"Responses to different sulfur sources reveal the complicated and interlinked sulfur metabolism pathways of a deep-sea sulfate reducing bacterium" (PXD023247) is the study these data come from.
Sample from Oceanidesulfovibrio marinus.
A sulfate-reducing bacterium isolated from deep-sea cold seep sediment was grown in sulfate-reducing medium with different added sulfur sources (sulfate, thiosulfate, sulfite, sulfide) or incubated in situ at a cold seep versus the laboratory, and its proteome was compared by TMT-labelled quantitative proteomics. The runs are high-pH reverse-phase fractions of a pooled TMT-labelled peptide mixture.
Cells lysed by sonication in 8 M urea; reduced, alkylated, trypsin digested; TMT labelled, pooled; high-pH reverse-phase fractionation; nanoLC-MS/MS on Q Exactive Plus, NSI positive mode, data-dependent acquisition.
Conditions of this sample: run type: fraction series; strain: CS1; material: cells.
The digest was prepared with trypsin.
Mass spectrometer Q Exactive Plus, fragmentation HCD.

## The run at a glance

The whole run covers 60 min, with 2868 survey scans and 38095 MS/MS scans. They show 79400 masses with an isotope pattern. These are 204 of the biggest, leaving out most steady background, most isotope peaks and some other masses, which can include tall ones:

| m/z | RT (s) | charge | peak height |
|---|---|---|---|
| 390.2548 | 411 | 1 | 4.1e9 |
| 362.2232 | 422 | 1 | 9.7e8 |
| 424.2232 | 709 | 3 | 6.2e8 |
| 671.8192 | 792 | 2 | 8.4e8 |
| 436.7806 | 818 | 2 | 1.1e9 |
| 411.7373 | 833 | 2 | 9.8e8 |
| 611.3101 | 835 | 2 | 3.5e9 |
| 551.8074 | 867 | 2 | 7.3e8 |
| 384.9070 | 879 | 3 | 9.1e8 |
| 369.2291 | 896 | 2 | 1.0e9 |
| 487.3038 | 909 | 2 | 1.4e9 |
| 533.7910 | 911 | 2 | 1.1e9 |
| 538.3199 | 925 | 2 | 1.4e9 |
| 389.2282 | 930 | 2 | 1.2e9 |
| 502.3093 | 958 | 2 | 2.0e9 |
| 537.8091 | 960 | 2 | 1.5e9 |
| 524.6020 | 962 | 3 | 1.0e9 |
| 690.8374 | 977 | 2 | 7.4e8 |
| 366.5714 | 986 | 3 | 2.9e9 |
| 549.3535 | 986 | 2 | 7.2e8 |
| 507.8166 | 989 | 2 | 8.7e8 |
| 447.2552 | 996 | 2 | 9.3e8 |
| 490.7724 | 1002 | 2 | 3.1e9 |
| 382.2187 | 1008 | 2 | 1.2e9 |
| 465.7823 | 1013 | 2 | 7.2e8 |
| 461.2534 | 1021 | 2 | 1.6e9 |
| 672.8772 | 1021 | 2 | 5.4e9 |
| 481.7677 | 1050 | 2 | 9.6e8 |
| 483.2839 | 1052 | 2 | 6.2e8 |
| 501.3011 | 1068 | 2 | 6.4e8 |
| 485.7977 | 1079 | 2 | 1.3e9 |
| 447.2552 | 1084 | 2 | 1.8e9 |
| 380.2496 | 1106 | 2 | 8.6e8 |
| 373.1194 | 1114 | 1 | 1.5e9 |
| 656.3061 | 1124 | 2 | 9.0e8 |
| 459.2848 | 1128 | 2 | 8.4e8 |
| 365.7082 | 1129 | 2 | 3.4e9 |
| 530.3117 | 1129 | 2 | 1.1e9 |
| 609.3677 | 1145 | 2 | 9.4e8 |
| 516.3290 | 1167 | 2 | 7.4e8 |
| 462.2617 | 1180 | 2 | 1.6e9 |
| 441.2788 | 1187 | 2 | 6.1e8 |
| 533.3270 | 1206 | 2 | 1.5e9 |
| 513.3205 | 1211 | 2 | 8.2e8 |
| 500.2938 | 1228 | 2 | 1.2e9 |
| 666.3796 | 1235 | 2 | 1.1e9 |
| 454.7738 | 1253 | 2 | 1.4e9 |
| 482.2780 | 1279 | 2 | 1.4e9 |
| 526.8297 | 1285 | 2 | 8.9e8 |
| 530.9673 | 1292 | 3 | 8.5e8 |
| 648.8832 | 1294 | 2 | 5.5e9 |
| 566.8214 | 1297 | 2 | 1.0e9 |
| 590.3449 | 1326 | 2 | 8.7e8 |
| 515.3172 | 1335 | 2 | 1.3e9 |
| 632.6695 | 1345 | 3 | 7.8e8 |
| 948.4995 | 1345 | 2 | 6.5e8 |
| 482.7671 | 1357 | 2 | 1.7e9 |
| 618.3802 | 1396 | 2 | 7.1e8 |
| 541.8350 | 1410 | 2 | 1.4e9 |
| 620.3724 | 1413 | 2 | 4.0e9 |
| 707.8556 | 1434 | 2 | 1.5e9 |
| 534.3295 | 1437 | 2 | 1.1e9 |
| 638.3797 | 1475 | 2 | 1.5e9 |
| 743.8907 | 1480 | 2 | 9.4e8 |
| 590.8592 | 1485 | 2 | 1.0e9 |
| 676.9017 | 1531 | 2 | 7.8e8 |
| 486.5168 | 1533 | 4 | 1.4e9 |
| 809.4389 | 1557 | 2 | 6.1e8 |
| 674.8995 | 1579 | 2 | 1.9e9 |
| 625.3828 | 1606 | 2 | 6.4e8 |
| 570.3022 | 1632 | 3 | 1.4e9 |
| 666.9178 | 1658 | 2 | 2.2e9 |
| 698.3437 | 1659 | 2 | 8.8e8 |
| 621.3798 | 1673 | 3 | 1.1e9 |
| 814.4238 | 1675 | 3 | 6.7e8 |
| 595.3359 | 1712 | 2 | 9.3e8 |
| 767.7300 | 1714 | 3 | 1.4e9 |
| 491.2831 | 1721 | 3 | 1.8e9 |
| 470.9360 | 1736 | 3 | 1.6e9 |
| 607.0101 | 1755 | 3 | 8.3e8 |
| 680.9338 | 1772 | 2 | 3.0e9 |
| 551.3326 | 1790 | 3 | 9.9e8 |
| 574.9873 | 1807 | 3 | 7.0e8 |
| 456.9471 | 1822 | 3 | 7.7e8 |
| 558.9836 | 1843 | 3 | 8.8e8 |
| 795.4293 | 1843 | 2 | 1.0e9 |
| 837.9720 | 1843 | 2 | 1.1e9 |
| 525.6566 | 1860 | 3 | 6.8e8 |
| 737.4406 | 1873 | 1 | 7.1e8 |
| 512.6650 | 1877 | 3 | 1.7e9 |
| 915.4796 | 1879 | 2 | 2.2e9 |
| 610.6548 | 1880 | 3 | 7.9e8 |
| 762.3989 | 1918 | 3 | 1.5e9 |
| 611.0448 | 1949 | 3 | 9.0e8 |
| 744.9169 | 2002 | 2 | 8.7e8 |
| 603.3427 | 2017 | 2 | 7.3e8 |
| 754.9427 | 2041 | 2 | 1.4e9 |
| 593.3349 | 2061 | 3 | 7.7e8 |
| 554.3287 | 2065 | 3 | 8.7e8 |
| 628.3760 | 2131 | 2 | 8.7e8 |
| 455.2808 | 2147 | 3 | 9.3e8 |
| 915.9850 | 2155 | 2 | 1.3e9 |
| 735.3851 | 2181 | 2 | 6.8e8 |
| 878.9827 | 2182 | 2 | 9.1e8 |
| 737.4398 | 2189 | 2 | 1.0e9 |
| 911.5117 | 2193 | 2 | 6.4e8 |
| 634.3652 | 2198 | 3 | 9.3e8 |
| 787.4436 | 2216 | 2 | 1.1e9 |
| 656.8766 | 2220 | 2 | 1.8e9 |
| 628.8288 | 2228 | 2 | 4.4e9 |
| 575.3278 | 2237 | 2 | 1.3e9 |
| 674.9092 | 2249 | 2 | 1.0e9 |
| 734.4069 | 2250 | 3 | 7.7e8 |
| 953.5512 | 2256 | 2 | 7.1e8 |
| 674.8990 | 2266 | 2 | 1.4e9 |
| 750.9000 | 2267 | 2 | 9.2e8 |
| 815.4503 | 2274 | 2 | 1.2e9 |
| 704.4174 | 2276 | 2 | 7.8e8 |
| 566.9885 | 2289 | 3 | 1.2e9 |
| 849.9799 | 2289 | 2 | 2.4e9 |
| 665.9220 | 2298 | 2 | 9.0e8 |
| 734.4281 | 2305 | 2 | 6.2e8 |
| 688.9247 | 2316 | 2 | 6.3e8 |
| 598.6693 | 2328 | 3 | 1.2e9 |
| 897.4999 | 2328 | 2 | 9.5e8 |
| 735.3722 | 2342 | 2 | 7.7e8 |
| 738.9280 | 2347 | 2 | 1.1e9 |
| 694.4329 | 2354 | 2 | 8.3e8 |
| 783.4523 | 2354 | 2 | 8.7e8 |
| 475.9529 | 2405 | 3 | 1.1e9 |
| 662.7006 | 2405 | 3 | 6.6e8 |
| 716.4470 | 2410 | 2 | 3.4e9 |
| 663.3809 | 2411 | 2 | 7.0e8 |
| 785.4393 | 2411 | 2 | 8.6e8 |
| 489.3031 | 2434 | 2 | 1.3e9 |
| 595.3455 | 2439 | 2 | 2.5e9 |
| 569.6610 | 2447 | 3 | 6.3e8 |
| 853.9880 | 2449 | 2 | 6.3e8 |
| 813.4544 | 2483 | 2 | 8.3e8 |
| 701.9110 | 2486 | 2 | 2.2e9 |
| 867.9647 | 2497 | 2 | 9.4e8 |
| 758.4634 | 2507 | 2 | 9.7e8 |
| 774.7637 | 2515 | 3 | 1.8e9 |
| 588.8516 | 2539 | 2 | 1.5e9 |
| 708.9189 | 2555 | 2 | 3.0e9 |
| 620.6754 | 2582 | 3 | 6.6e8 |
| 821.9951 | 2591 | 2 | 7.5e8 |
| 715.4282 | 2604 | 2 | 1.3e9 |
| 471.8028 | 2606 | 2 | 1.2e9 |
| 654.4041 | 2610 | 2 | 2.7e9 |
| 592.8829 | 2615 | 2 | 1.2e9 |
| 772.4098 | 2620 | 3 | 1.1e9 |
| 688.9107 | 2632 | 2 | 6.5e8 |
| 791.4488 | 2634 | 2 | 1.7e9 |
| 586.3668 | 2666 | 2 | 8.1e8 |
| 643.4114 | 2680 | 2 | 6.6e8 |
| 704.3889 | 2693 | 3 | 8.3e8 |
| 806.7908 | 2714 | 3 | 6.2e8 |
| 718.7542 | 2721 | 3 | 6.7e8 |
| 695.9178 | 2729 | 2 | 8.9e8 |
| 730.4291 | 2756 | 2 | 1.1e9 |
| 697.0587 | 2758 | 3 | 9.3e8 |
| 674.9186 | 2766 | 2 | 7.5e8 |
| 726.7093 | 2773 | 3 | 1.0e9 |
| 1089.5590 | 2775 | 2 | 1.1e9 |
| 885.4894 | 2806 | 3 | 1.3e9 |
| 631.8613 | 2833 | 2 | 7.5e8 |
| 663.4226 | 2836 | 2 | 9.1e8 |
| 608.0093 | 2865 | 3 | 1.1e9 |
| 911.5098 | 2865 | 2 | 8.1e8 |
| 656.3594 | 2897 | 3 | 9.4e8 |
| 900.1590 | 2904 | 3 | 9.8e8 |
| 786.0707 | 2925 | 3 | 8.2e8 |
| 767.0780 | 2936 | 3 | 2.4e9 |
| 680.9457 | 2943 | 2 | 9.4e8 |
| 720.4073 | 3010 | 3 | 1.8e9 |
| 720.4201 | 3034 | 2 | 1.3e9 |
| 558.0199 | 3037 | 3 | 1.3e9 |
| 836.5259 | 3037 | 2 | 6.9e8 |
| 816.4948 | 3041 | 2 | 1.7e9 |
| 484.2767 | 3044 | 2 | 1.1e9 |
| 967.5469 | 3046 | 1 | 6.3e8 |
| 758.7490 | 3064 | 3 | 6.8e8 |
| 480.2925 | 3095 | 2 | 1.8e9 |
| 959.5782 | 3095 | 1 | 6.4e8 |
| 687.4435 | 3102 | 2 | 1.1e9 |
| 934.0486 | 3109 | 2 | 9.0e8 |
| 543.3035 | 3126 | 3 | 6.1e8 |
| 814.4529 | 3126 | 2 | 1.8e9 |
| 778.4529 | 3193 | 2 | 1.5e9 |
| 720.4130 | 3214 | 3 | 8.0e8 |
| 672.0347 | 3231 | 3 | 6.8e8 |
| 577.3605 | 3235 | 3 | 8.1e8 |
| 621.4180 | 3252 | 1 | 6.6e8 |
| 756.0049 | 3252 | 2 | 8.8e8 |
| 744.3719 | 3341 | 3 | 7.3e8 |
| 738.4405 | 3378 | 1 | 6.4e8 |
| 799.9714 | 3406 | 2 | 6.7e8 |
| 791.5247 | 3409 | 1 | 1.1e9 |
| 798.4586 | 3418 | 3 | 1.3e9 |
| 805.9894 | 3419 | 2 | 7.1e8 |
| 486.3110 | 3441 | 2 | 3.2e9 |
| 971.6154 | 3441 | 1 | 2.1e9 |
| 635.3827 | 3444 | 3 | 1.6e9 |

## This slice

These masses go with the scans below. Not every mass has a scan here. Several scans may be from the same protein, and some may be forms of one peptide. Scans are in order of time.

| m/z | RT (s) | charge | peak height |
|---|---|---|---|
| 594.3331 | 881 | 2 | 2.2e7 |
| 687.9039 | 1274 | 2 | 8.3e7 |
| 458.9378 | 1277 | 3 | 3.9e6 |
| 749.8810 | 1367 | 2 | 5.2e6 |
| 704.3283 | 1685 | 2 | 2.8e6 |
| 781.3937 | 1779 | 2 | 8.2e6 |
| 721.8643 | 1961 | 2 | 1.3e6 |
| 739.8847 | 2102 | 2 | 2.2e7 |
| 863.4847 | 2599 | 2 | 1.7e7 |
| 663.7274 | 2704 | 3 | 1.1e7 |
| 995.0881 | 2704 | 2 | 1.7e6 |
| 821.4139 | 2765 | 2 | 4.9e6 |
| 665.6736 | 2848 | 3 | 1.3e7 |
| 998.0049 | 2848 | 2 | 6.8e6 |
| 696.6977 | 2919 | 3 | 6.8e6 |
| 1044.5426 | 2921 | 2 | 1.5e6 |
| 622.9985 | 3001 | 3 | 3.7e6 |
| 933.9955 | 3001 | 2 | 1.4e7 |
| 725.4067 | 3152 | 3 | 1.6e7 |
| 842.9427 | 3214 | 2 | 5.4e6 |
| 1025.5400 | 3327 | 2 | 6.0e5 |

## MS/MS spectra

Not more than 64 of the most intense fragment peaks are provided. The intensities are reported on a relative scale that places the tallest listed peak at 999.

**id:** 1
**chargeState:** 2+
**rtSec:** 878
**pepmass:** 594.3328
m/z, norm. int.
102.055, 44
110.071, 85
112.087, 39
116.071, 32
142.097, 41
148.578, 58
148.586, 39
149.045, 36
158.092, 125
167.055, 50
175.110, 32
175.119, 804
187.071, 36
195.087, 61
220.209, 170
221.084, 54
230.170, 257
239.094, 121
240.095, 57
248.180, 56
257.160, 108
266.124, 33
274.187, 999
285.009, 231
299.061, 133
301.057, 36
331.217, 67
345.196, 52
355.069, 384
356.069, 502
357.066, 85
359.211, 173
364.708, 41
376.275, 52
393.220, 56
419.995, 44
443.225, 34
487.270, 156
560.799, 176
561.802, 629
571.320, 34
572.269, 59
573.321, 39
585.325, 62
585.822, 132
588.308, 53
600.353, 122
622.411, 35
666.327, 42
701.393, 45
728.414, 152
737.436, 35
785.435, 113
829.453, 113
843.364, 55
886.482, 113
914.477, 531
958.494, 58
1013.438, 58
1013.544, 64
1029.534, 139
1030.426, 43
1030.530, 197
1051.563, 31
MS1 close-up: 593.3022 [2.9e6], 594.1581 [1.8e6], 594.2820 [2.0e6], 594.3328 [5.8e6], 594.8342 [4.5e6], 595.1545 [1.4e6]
Best match: (tmt)-EQLQGEVR
Reliability: confident
Source protein: V-type ATP synthase subunit D (E8L03_09885, A0ABX6NF53)
Annotated peaks: 102.055 Imm-E, 112.087 Imm-R-NH3, 158.092 y1-NH3, 175.119 y1, 187.071 int GE, 230.170 cleaved tag, 257.160 y2-NH3, 274.187 y2, 331.217 a1, 359.211 b1, 443.225 y4-NH3, 487.270 b2, 585.325 p-H2O 2+, 585.822 p-NH3 2+, 588.308 y5, 600.353 b3, 701.393 y6, 728.414 b4, 785.435 b5, 829.453 y7, 886.482 a6, 914.477 b6, 1013.544 b7

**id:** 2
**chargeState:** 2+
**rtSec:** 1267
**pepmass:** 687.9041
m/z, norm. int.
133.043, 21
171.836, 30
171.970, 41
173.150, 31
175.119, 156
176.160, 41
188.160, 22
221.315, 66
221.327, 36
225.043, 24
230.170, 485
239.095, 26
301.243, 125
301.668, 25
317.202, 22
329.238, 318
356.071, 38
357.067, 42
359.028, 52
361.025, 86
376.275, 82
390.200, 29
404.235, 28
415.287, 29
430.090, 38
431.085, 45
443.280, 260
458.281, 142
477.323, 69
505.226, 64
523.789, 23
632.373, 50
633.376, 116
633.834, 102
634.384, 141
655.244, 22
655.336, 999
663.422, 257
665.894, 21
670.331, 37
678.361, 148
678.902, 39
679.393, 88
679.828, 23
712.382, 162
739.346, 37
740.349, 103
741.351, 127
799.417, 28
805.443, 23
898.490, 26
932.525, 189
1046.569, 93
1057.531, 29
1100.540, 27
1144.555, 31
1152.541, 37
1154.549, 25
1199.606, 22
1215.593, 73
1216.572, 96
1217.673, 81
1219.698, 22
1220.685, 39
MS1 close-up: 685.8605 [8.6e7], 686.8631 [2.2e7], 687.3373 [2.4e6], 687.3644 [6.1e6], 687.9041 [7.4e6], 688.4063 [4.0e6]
Best match: (tmt)-VNPGDSVTK(tmt)
Reliability: confident
Source protein: Efflux RND transporter periplasmic adaptor subunit (E8L03_12230, A0ABX6NJ37)
Annotated peaks: 230.170 cleaved tag, 301.243 a1, 329.238 b1, 376.275 y1, 415.287 a2, 443.280 b2, 477.323 y2, 523.789 y8 2+, 663.422 y4, 678.902 p-H2O 2+, 679.393 p-NH3 2+, 712.382 b5, 799.417 b6, 898.490 b7, 932.525 y7, 1046.569 y8

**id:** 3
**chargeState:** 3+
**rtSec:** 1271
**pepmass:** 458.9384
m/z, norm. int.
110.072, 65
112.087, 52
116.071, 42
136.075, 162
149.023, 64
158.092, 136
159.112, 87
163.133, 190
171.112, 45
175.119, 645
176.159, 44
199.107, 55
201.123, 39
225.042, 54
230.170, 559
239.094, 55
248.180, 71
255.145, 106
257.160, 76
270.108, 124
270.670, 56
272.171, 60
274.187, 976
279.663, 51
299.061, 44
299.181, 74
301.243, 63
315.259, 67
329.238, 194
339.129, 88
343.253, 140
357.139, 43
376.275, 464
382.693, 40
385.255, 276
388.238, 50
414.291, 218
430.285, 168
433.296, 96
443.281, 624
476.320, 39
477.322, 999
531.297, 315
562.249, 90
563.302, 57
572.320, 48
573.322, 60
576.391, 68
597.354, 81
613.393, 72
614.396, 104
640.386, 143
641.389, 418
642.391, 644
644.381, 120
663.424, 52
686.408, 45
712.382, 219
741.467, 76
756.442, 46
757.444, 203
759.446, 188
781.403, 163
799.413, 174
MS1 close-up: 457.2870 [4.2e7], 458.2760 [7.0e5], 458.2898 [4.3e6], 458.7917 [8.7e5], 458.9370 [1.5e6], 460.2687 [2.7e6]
The same neutral mass as scan 2, in a different charge state and at about the same time. The peaks in common include scan 2's b1, b2, b5, b6, y1, y2 and y4.
Best match: (tmt)-VNPGDSVTK(tmt)
Reliability: confident
Source protein: Efflux RND transporter periplasmic adaptor subunit (E8L03_12230, A0ABX6NJ37)
Annotated peaks: 230.170 cleaved tag, 270.108 int PGD, 301.243 a1, 329.238 b1, 357.139 int PGDS, 376.275 y1, 443.281 b2, 477.322 y2, 576.391 y3, 597.354 b4, 663.424 y4, 712.382 b5, 781.403 b6-H2O, 799.413 b6

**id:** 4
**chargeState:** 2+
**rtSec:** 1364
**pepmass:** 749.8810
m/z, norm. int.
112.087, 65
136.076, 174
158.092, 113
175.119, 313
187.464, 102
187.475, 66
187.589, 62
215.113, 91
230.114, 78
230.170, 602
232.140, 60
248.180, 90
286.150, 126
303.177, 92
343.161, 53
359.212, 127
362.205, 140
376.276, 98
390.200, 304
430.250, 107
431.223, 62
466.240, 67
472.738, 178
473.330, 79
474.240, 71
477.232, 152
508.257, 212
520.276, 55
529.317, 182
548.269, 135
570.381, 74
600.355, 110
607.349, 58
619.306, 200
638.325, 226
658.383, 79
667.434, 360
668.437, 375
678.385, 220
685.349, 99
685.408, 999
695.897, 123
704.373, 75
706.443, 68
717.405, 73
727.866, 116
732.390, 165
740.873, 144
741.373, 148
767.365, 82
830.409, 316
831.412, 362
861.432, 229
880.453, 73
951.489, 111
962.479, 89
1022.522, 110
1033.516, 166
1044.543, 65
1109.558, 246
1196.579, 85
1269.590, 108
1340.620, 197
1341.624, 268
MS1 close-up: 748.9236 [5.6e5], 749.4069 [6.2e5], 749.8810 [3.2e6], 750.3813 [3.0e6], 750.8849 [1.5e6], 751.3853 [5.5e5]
Best match: (tmt)-C(cam)SAALETAYAGR
Reliability: confident
Source protein: Precorrin-3B C(17)-methyltransferase (cobJ, A0ABX6NGY0)
Annotated peaks: 112.087 Imm-R-NH3, 136.076 Imm-Y, 158.092 y1-NH3, 175.119 y1, 215.113 y2-NH3, 230.114 int SAA, 230.170 cleaved tag, 232.140 y2, 286.150 y3-NH3, 303.177 y3, 362.205 a1, 390.200 b1, 466.240 y4, 477.232 b2, 520.276 a3, 548.269 b3, 619.306 b4, 638.325 y6, 732.390 b5, 740.873 p-H2O 2+, 741.373 p-H2O 2+ 13C, 767.365 y7, 861.432 b6, 880.453 y8, 951.489 y9, 962.479 b7, 1022.522 y10, 1033.516 b8, 1109.558 y11, 1196.579 b9

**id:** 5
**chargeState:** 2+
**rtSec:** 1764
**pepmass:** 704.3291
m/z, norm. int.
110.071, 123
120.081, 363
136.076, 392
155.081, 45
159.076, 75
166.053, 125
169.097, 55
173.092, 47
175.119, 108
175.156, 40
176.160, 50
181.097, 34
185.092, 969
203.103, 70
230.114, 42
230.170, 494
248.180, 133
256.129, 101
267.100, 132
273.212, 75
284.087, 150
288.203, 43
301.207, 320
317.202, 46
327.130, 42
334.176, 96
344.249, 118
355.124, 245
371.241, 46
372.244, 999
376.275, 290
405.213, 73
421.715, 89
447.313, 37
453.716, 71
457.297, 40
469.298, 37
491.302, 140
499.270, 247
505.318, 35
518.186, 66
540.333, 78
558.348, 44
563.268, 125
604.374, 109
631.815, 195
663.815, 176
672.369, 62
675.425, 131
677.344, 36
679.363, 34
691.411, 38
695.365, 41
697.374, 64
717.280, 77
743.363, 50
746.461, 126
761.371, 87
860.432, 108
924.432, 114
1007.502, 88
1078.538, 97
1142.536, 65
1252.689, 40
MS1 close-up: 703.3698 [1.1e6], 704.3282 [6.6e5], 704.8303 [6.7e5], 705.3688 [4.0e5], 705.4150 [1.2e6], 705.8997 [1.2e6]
Best match: no peptide assigned

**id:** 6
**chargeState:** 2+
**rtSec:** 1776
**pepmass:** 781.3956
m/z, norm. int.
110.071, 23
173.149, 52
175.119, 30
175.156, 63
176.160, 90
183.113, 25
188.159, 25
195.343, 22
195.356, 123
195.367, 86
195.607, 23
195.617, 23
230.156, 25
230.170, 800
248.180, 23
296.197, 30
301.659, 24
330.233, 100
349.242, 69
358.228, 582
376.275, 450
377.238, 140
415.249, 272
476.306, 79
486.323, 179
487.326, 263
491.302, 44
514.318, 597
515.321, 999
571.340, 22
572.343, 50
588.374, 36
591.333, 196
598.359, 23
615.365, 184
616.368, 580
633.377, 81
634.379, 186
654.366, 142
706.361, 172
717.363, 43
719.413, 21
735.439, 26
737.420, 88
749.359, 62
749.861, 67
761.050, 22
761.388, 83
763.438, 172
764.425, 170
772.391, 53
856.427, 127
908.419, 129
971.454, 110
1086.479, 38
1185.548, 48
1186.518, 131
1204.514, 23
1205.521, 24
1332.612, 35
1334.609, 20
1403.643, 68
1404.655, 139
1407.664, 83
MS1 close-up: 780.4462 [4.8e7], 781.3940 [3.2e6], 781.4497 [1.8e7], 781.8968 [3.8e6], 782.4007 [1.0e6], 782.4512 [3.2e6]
Best match: (tmt)-FVDDSDYDK(tmt)
Reliability: confident
Source protein: Efflux RND transporter permease subunit (E8L03_17465, A0ABX6NK63)
Annotated peaks: 230.170 cleaved tag, 349.242 a1, 376.275 y1, 377.238 b1, 476.306 b2, 491.302 y2, 591.333 b3, 654.366 y3, 706.361 b4, 772.391 p-H2O 2+, 856.427 y5, 908.419 b6, 971.454 y6, 1086.479 y7, 1185.548 y8, 1186.518 b8

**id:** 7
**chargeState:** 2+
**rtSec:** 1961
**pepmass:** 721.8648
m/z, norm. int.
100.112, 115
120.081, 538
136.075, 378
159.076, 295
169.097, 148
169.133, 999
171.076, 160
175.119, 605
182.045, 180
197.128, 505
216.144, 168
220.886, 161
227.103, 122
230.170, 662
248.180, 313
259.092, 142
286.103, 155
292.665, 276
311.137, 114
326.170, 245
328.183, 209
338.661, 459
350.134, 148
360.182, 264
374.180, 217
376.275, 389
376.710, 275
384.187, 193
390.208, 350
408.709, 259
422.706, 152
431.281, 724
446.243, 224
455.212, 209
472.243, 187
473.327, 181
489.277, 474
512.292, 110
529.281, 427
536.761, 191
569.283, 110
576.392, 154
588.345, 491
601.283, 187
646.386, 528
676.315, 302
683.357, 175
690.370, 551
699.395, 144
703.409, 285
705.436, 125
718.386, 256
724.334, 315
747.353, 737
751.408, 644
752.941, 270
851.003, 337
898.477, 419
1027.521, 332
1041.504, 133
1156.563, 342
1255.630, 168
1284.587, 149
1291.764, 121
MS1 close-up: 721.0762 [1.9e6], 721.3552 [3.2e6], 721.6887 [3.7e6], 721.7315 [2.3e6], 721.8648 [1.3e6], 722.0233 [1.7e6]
Best match: (tmt)-TDYDVFAPER at M+1
Reliability: likely
Source protein: histidine kinase (E8L03_20030, A0ABX6NLE9), if the peptide is right
Annotated peaks: 120.081 Imm-F, 136.075 Imm-Y, 175.119 y1, 230.170 cleaved tag, 384.187 y3-NH3, 446.243 b2, 718.386 y6, 724.334 b4, 1041.504 b7

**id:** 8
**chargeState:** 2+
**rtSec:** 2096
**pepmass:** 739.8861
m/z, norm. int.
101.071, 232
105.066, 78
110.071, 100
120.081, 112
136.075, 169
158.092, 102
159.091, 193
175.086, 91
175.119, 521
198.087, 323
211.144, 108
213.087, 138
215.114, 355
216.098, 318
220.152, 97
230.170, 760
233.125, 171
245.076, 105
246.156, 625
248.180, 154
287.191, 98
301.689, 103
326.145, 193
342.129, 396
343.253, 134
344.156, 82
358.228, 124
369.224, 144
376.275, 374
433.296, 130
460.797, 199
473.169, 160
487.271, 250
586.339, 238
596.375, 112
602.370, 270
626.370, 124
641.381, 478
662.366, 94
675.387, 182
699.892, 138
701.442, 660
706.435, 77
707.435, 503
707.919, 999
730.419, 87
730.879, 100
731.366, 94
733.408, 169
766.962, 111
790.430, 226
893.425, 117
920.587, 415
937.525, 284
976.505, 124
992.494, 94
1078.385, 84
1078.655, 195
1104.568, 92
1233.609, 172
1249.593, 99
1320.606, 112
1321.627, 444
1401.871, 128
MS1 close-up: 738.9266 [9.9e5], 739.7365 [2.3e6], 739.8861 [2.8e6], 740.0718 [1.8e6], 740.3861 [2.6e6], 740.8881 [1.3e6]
Best match: (tmt)-GAEVFGWQEAR
Reliability: confident
Source protein: Xanthine dehydrogenase family protein molybdopterin-binding subunit (DQK91_14275, A0A6P1ZHZ8)
Annotated peaks: 101.071 Imm-Q, 120.081 Imm-F, 158.092 y1-NH3, 159.091 Imm-W, 175.119 y1, 230.170 cleaved tag, 246.156 y2, 287.191 b1, 358.228 b2, 487.271 b3, 586.339 b4, 730.879 p-H2O 2+, 731.366 p-NH3 2+, 733.408 b5, 790.430 b6, 893.425 y7, 976.505 b7, 992.494 y8, 1104.568 b8, 1233.609 b9

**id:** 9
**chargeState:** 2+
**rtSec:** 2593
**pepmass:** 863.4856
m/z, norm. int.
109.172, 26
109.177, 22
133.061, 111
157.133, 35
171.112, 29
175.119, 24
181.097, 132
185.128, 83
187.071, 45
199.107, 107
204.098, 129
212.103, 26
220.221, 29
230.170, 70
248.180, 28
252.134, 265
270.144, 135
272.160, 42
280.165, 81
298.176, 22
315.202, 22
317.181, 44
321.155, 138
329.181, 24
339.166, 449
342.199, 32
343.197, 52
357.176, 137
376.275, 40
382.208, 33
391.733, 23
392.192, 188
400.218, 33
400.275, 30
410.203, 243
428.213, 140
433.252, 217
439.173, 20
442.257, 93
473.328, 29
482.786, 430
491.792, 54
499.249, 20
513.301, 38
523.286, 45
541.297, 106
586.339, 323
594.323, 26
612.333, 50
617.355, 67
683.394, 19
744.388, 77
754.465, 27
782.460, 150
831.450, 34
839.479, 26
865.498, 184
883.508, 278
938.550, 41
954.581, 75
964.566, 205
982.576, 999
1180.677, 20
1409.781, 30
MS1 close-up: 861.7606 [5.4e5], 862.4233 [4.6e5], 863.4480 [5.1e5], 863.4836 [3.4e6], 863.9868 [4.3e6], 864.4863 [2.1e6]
Best match: (tmt)-GLGEPVTVPTASAIAN
Reliability: confident
Source protein: Xanthine dehydrogenase family protein molybdopterin-binding subunit (DQK91_14275, A0A6P1ZHZ8)
Annotated peaks: 133.061 y1, 187.071 y2-NH3, 204.098 y2, 230.170 cleaved tag, 252.134 int PTA-H2O, 270.144 int PTA, 272.160 int SAI, 280.165 int PVT-H2O, 298.176 int PVT, 317.181 y3, 343.197 int ASAI, 357.176 int PTAS, 400.275 b2, 428.213 int PTASA, 541.297 int PTASAI, 586.339 b4, 683.394 b5, 744.388 y8, 754.465 a6, 782.460 b6, 865.498 b7-H2O, 883.508 b7, 954.581 a8, 964.566 b8-H2O, 982.576 b8, 1180.677 b10, 1409.781 b13

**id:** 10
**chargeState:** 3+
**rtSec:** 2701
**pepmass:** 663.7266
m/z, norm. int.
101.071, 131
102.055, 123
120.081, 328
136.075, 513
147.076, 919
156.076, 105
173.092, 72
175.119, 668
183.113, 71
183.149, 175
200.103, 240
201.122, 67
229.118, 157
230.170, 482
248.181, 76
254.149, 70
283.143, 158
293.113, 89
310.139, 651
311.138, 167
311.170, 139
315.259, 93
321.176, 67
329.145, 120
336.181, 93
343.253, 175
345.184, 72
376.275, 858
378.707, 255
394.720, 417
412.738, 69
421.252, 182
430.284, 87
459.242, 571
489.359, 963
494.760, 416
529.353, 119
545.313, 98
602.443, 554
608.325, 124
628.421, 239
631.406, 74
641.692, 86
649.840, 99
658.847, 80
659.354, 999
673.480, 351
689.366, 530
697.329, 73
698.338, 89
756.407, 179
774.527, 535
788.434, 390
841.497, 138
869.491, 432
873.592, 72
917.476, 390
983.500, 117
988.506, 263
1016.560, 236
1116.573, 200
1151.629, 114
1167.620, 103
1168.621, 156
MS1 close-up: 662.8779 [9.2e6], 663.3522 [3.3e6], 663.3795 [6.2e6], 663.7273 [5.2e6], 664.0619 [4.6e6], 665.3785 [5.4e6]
Best match: (tmt)-TETQVEAQVTAIIK(tmt)
Reliability: confident
Source protein: Efflux RND transporter periplasmic adaptor subunit (E8L03_12230, A0ABX6NJ37)
Annotated peaks: 101.071 Imm-Q, 102.055 Imm-E, 230.170 cleaved tag, 329.145 int EAQ, 376.275 y1, 489.359 y2, 602.443 y3, 673.480 y4, 689.366 b4, 774.527 y5, 788.434 b5, 873.592 y6, 917.476 b6, 988.506 b7, 1116.573 b8

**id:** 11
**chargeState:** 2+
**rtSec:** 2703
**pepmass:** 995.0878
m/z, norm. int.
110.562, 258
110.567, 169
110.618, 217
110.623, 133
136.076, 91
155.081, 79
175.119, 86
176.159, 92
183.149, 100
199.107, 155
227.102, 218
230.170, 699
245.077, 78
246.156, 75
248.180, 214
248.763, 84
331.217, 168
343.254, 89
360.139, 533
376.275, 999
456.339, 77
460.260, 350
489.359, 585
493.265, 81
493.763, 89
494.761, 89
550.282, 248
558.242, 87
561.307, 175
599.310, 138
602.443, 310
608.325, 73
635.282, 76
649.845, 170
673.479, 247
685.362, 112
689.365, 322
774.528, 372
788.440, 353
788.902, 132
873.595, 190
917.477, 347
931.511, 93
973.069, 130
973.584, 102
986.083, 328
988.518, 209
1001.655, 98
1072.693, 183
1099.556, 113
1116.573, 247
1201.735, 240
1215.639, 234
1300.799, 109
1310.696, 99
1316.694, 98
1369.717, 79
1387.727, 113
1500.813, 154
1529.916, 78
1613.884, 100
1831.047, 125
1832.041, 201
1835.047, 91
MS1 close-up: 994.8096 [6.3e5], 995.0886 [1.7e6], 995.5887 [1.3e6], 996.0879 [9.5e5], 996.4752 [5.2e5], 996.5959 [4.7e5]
Same neutral mass as scan 10, in a different charge state and at about the same time. Shared peaks include scan 10's b7, b8, y1, y2, y3, y4, y5 and y6.
Best match: (tmt)-TETQVEAQVTAIIK(tmt)
Reliability: confident
Source protein: Efflux RND transporter periplasmic adaptor subunit (E8L03_12230, A0ABX6NJ37)
Annotated peaks: 230.170 cleaved tag, 331.217 b1, 376.275 y1, 460.260 b2, 489.359 y2, 561.307 b3, 602.443 y3, 673.479 y4, 689.365 b4, 774.528 y5, 788.440 b5, 873.595 y6, 917.477 b6, 986.083 p-H2O 2+, 988.518 b7, 1001.655 y7, 1072.693 y8, 1099.556 b8-NH3, 1116.573 b8, 1201.735 y9, 1215.639 b9, 1300.799 y10, 1316.694 b10, 1369.717 b11-H2O, 1387.727 b11, 1500.813 b12, 1529.916 y12, 1613.884 b13

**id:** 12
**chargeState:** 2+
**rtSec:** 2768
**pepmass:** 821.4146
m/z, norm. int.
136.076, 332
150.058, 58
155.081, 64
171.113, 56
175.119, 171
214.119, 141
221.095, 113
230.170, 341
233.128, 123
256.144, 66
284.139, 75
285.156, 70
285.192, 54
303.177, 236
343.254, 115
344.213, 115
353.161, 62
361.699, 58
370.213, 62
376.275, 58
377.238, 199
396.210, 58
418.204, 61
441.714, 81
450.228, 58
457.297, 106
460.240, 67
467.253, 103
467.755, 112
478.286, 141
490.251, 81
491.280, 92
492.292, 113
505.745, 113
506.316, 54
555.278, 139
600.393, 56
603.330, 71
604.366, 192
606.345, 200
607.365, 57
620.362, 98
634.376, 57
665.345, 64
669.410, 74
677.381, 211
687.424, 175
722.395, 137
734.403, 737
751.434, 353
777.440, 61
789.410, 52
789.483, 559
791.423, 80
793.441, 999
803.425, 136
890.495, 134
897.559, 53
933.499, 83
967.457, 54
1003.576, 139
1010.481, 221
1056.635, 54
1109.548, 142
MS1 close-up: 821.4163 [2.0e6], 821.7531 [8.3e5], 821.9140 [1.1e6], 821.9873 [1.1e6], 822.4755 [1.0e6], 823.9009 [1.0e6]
Best match: (tmt)-LTYDC(cam)QVVGGVAM
Reliability: probable
Source protein: Xanthine dehydrogenase family protein molybdopterin-binding subunit (DQK91_14275, A0A6P1ZHZ8)
Annotated peaks: 136.076 Imm-Y, 150.058 y1, 221.095 y2, 230.170 cleaved tag, 343.254 b1, 607.365 b3, 722.395 b4, 1010.481 b6, 1109.548 b7

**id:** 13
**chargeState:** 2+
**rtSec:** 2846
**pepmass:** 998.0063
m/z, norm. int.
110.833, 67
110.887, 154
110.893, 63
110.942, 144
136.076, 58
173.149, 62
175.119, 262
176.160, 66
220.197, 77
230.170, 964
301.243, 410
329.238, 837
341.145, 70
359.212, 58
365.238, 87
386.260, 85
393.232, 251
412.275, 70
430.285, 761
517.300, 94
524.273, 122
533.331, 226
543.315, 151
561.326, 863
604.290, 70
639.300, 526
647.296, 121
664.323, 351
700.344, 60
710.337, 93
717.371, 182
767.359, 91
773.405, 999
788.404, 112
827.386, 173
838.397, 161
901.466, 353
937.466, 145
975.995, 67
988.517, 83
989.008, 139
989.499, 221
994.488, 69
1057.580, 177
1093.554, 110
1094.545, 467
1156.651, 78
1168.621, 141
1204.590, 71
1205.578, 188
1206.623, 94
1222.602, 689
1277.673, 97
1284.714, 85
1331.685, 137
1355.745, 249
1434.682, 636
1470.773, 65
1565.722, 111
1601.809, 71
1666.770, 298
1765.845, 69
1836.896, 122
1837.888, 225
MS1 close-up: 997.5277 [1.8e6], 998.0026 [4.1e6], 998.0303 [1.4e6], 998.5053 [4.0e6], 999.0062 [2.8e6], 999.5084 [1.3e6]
Best match: (tmt)-VTMPDQPGIYPGMFGR
Reliability: confident
Source protein: Efflux RND transporter periplasmic adaptor subunit (E8L03_12230, A0ABX6NJ37)
Annotated peaks: 136.076 Imm-Y, 175.119 y1, 230.170 cleaved tag, 301.243 a1, 329.238 b1, 341.145 int PDQ, 412.275 b2-H2O, 430.285 b2, 533.331 a3, 543.315 b3-H2O, 561.326 b3, 647.296 y6-NH3, 664.323 y6, 773.405 b5, 827.386 y7, 901.466 b6, 989.499 p-NH3 2+, 1094.545 y10, 1168.621 b9, 1205.578 y11-NH3, 1222.602 y11, 1331.685 b10, 1434.682 y13, 1565.722 y14, 1666.770 y15

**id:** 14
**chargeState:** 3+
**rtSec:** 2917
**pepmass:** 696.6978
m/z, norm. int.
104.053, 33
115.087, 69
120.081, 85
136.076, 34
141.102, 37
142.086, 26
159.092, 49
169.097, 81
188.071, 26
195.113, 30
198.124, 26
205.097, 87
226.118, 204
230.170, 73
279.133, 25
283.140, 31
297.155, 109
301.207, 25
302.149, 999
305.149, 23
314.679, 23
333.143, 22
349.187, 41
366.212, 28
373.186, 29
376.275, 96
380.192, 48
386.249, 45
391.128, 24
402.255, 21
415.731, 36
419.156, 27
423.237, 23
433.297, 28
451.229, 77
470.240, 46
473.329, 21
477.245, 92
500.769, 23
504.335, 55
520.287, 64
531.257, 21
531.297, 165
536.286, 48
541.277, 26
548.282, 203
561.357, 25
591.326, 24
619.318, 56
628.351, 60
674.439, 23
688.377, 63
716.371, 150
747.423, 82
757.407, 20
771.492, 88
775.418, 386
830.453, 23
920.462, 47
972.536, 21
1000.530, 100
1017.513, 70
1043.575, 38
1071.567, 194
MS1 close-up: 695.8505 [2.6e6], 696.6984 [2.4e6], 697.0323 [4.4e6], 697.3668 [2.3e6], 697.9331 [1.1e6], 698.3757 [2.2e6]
Best match: (tmt)-ATEPFPQAPPPGQAPAPW
Reliability: confident
Source protein: Xanthine dehydrogenase family protein molybdopterin-binding subunit (DQK91_14275, A0A6P1ZHZ8)
Annotated peaks: 120.081 Imm-F, 141.102 int AP-CO, 159.092 Imm-W, 169.097 int AP, 195.113 int PP, 198.124 int PQ-CO, 205.097 y1, 226.118 int PQ, 230.170 cleaved tag, 283.140 int PGQ, 297.155 int PQA, 301.207 b1, 302.149 y2, 349.187 int PPPG, 373.186 y3, 380.192 int PPGQ, 402.255 b2, 451.229 int PPGQA, 470.240 y4, 477.245 int PPPGQ, 531.297 b3, 541.277 y5, 548.282 int PPPGQA, 628.351 b4, 747.423 a5, 757.407 b5-H2O, 775.418 b5, 920.462 y9, 972.536 a7, 1000.530 b7, 1017.513 y10, 1043.575 a8, 1071.567 b8

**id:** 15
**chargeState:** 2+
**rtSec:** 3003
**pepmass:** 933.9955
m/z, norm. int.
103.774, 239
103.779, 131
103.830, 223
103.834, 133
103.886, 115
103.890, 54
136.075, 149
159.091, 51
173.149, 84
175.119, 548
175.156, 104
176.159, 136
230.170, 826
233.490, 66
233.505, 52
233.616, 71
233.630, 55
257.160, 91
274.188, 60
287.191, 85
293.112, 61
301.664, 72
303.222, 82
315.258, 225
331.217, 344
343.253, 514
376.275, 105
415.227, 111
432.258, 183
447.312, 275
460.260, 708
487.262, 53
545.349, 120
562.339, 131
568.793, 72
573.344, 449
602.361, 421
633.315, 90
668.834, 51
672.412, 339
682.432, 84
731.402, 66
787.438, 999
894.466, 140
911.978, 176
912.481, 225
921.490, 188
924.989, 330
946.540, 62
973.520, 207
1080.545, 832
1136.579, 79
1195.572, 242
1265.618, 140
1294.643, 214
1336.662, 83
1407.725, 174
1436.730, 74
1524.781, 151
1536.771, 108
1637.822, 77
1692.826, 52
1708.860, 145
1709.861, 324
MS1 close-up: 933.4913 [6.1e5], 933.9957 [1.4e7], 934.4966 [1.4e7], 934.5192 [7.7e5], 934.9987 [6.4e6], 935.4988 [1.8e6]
Best match: (tmt)-TEIVDWYEAVGTVR
Reliability: confident
Source protein: Efflux RND transporter periplasmic adaptor subunit (E8L03_12230, A0ABX6NJ37)
Annotated peaks: 136.075 Imm-Y, 159.091 Imm-W, 175.119 y1, 230.170 cleaved tag, 257.160 y2-NH3, 274.188 y2, 293.112 int YE, 303.222 a1, 331.217 b1, 415.227 y4-NH3, 432.258 y4, 460.260 b2, 545.349 a3, 573.344 b3, 602.361 y6, 672.412 b4, 731.402 y7, 787.438 b5, 894.466 y8, 924.989 p-H2O 2+, 973.520 b6, 1080.545 y9, 1136.579 b7, 1195.572 y10, 1265.618 b8, 1294.643 y11, 1336.662 b9, 1407.725 y12, 1536.771 y13

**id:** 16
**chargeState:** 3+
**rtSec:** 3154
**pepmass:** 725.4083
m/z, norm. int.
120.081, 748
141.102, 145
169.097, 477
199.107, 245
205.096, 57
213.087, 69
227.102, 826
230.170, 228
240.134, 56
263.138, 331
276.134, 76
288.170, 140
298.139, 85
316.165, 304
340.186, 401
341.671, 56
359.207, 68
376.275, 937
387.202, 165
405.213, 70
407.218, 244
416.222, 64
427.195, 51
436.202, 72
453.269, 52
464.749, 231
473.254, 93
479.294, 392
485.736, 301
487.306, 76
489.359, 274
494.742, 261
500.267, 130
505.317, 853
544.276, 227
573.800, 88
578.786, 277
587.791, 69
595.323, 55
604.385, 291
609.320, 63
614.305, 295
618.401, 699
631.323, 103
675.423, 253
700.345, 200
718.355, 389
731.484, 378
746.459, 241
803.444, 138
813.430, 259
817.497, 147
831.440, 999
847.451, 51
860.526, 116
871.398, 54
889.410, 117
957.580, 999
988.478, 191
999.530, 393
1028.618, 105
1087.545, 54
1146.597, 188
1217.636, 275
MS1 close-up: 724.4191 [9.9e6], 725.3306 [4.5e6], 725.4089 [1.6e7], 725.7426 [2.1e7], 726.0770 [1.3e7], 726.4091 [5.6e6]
Best match: (tmt)-QDASSLPAFAPELLEK(tmt)
Reliability: confident
Source protein: histidine kinase (E8L03_20030, A0ABX6NLE9)
Annotated peaks: 120.081 Imm-F, 141.102 int PA-CO, 169.097 int PA, 199.107 int PE-CO, 227.102 int PE, 230.170 cleaved tag, 298.139 int APE, 316.165 int PAF, 340.186 int PEL, 376.275 y1, 387.202 int PAFA, 453.269 int PELL, 473.254 b2, 479.294 y6 2+, 487.306 y2-H2O, 505.317 y2, 618.401 y3, 631.323 b4, 700.345 b5-H2O, 718.355 b5, 731.484 y4, 803.444 a6, 813.430 b6-H2O, 831.440 b6, 860.526 y5, 957.580 y6, 999.530 b8, 1028.618 y7, 1146.597 b9, 1217.636 b10

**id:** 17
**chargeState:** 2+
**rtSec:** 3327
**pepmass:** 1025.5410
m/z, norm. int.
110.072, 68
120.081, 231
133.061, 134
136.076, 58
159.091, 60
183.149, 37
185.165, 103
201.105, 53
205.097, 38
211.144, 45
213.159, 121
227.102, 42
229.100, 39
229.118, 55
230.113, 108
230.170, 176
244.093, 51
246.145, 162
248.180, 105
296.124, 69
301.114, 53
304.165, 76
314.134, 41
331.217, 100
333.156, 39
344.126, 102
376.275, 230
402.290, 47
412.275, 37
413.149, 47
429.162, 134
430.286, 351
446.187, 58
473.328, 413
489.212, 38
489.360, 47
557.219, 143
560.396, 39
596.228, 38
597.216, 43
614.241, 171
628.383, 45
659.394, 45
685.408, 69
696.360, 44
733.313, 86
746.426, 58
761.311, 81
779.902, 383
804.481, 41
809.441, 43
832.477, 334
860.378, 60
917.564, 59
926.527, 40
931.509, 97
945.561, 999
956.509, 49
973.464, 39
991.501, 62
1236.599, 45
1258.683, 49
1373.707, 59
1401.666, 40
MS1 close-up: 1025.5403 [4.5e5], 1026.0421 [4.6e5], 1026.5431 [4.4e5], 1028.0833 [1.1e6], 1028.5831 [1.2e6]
Best match: (tmt)-TVPTGFLPSEDQGFVLN
Reliability: confident
Source protein: Multidrug efflux RND transporter permease subunit (E8L03_11760, A0ABX6NG15)
Annotated peaks: 120.081 Imm-F, 133.061 y1, 229.118 y2-NH3, 230.170 cleaved tag, 246.145 y2, 296.124 int PSE-H2O, 301.114 int DQG, 304.165 int GFV, 314.134 int PSE, 331.217 b1, 333.156 int QGF, 402.290 a2, 412.275 b2-H2O, 429.162 int PSED, 430.286 b2, 557.219 int PSEDQ, 614.241 int PSEDQG, 628.383 b4, 685.408 b5, 804.481 a6, 832.477 b6, 917.564 a7, 945.561 b7, 1258.683 b10, 1373.707 b11

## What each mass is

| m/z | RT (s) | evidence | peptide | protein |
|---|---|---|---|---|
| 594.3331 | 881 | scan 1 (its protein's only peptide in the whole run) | (tmt)-EQLQGEVR | V-type ATP synthase subunit D (A0ABX6NF53) (rests on one peptide) |
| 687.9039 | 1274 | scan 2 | (tmt)-VNPGDSVTK(tmt) | Efflux RND transporter periplasmic adaptor subunit (A0ABX6NJ37) |
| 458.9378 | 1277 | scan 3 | (tmt)-VNPGDSVTK(tmt) | Efflux RND transporter periplasmic adaptor subunit (A0ABX6NJ37) |
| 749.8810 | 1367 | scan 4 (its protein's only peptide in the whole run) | (tmt)-C(cam)SAALETAYAGR | cobJ (rests on one peptide) |
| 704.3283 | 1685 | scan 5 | unassigned | - |
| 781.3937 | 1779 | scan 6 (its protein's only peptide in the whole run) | (tmt)-FVDDSDYDK(tmt) | Efflux RND transporter permease subunit (A0ABX6NK63) (rests on one peptide) |
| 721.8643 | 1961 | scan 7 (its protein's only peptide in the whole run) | (tmt)-TDYDVFAPER at M+1 (uncertain) | histidine kinase (A0ABX6NLE9), if the peptide is right (rests on one peptide) |
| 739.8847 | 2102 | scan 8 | (tmt)-GAEVFGWQEAR | Xanthine dehydrogenase family protein molybdopterin-binding subunit (A0A6P1ZHZ8) |
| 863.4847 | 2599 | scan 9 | (tmt)-GLGEPVTVPTASAIAN | Xanthine dehydrogenase family protein molybdopterin-binding subunit (A0A6P1ZHZ8) |
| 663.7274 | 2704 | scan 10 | (tmt)-TETQVEAQVTAIIK(tmt) | Efflux RND transporter periplasmic adaptor subunit (A0ABX6NJ37) |
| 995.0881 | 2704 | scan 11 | (tmt)-TETQVEAQVTAIIK(tmt) | Efflux RND transporter periplasmic adaptor subunit (A0ABX6NJ37) |
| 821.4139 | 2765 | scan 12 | (tmt)-LTYDC(cam)QVVGGVAM | Xanthine dehydrogenase family protein molybdopterin-binding subunit (A0A6P1ZHZ8) |
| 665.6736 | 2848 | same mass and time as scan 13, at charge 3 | (tmt)-VTMPDQPGIYPGMFGR | Efflux RND transporter periplasmic adaptor subunit (A0ABX6NJ37) |
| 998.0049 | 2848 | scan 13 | (tmt)-VTMPDQPGIYPGMFGR | Efflux RND transporter periplasmic adaptor subunit (A0ABX6NJ37) |
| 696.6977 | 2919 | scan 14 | (tmt)-ATEPFPQAPPPGQAPAPW | Xanthine dehydrogenase family protein molybdopterin-binding subunit (A0A6P1ZHZ8) |
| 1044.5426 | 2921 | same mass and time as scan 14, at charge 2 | (tmt)-ATEPFPQAPPPGQAPAPW | Xanthine dehydrogenase family protein molybdopterin-binding subunit (A0A6P1ZHZ8) |
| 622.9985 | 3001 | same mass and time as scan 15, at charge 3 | (tmt)-TEIVDWYEAVGTVR | Efflux RND transporter periplasmic adaptor subunit (A0ABX6NJ37) |
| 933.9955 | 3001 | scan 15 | (tmt)-TEIVDWYEAVGTVR | Efflux RND transporter periplasmic adaptor subunit (A0ABX6NJ37) |
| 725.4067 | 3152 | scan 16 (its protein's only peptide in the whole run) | (tmt)-QDASSLPAFAPELLEK(tmt) | histidine kinase (A0ABX6NLE9) (rests on one peptide) |
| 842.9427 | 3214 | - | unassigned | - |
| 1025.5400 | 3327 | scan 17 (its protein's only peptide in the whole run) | (tmt)-TVPTGFLPSEDQGFVLN | Multidrug efflux RND transporter permease subunit (A0ABX6NG15) (rests on one peptide) |

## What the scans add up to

- Scans 2, 3, 10, 11, 13 and 15: 4 peptides of Efflux RND transporter periplasmic adaptor subunit (E8L03_12230, A0ABX6NJ37). These scans cover residues 58-71, 74-87, 91-99 and 301-316 of its 401 residues.
- Scans 8, 9, 12 and 14: 4 peptides of Xanthine dehydrogenase family protein molybdopterin-binding subunit (DQK91_14275, A0A6P1ZHZ8). These scans cover residues 13-30, 434-444, 658-670 and 729-744 of its 772 residues.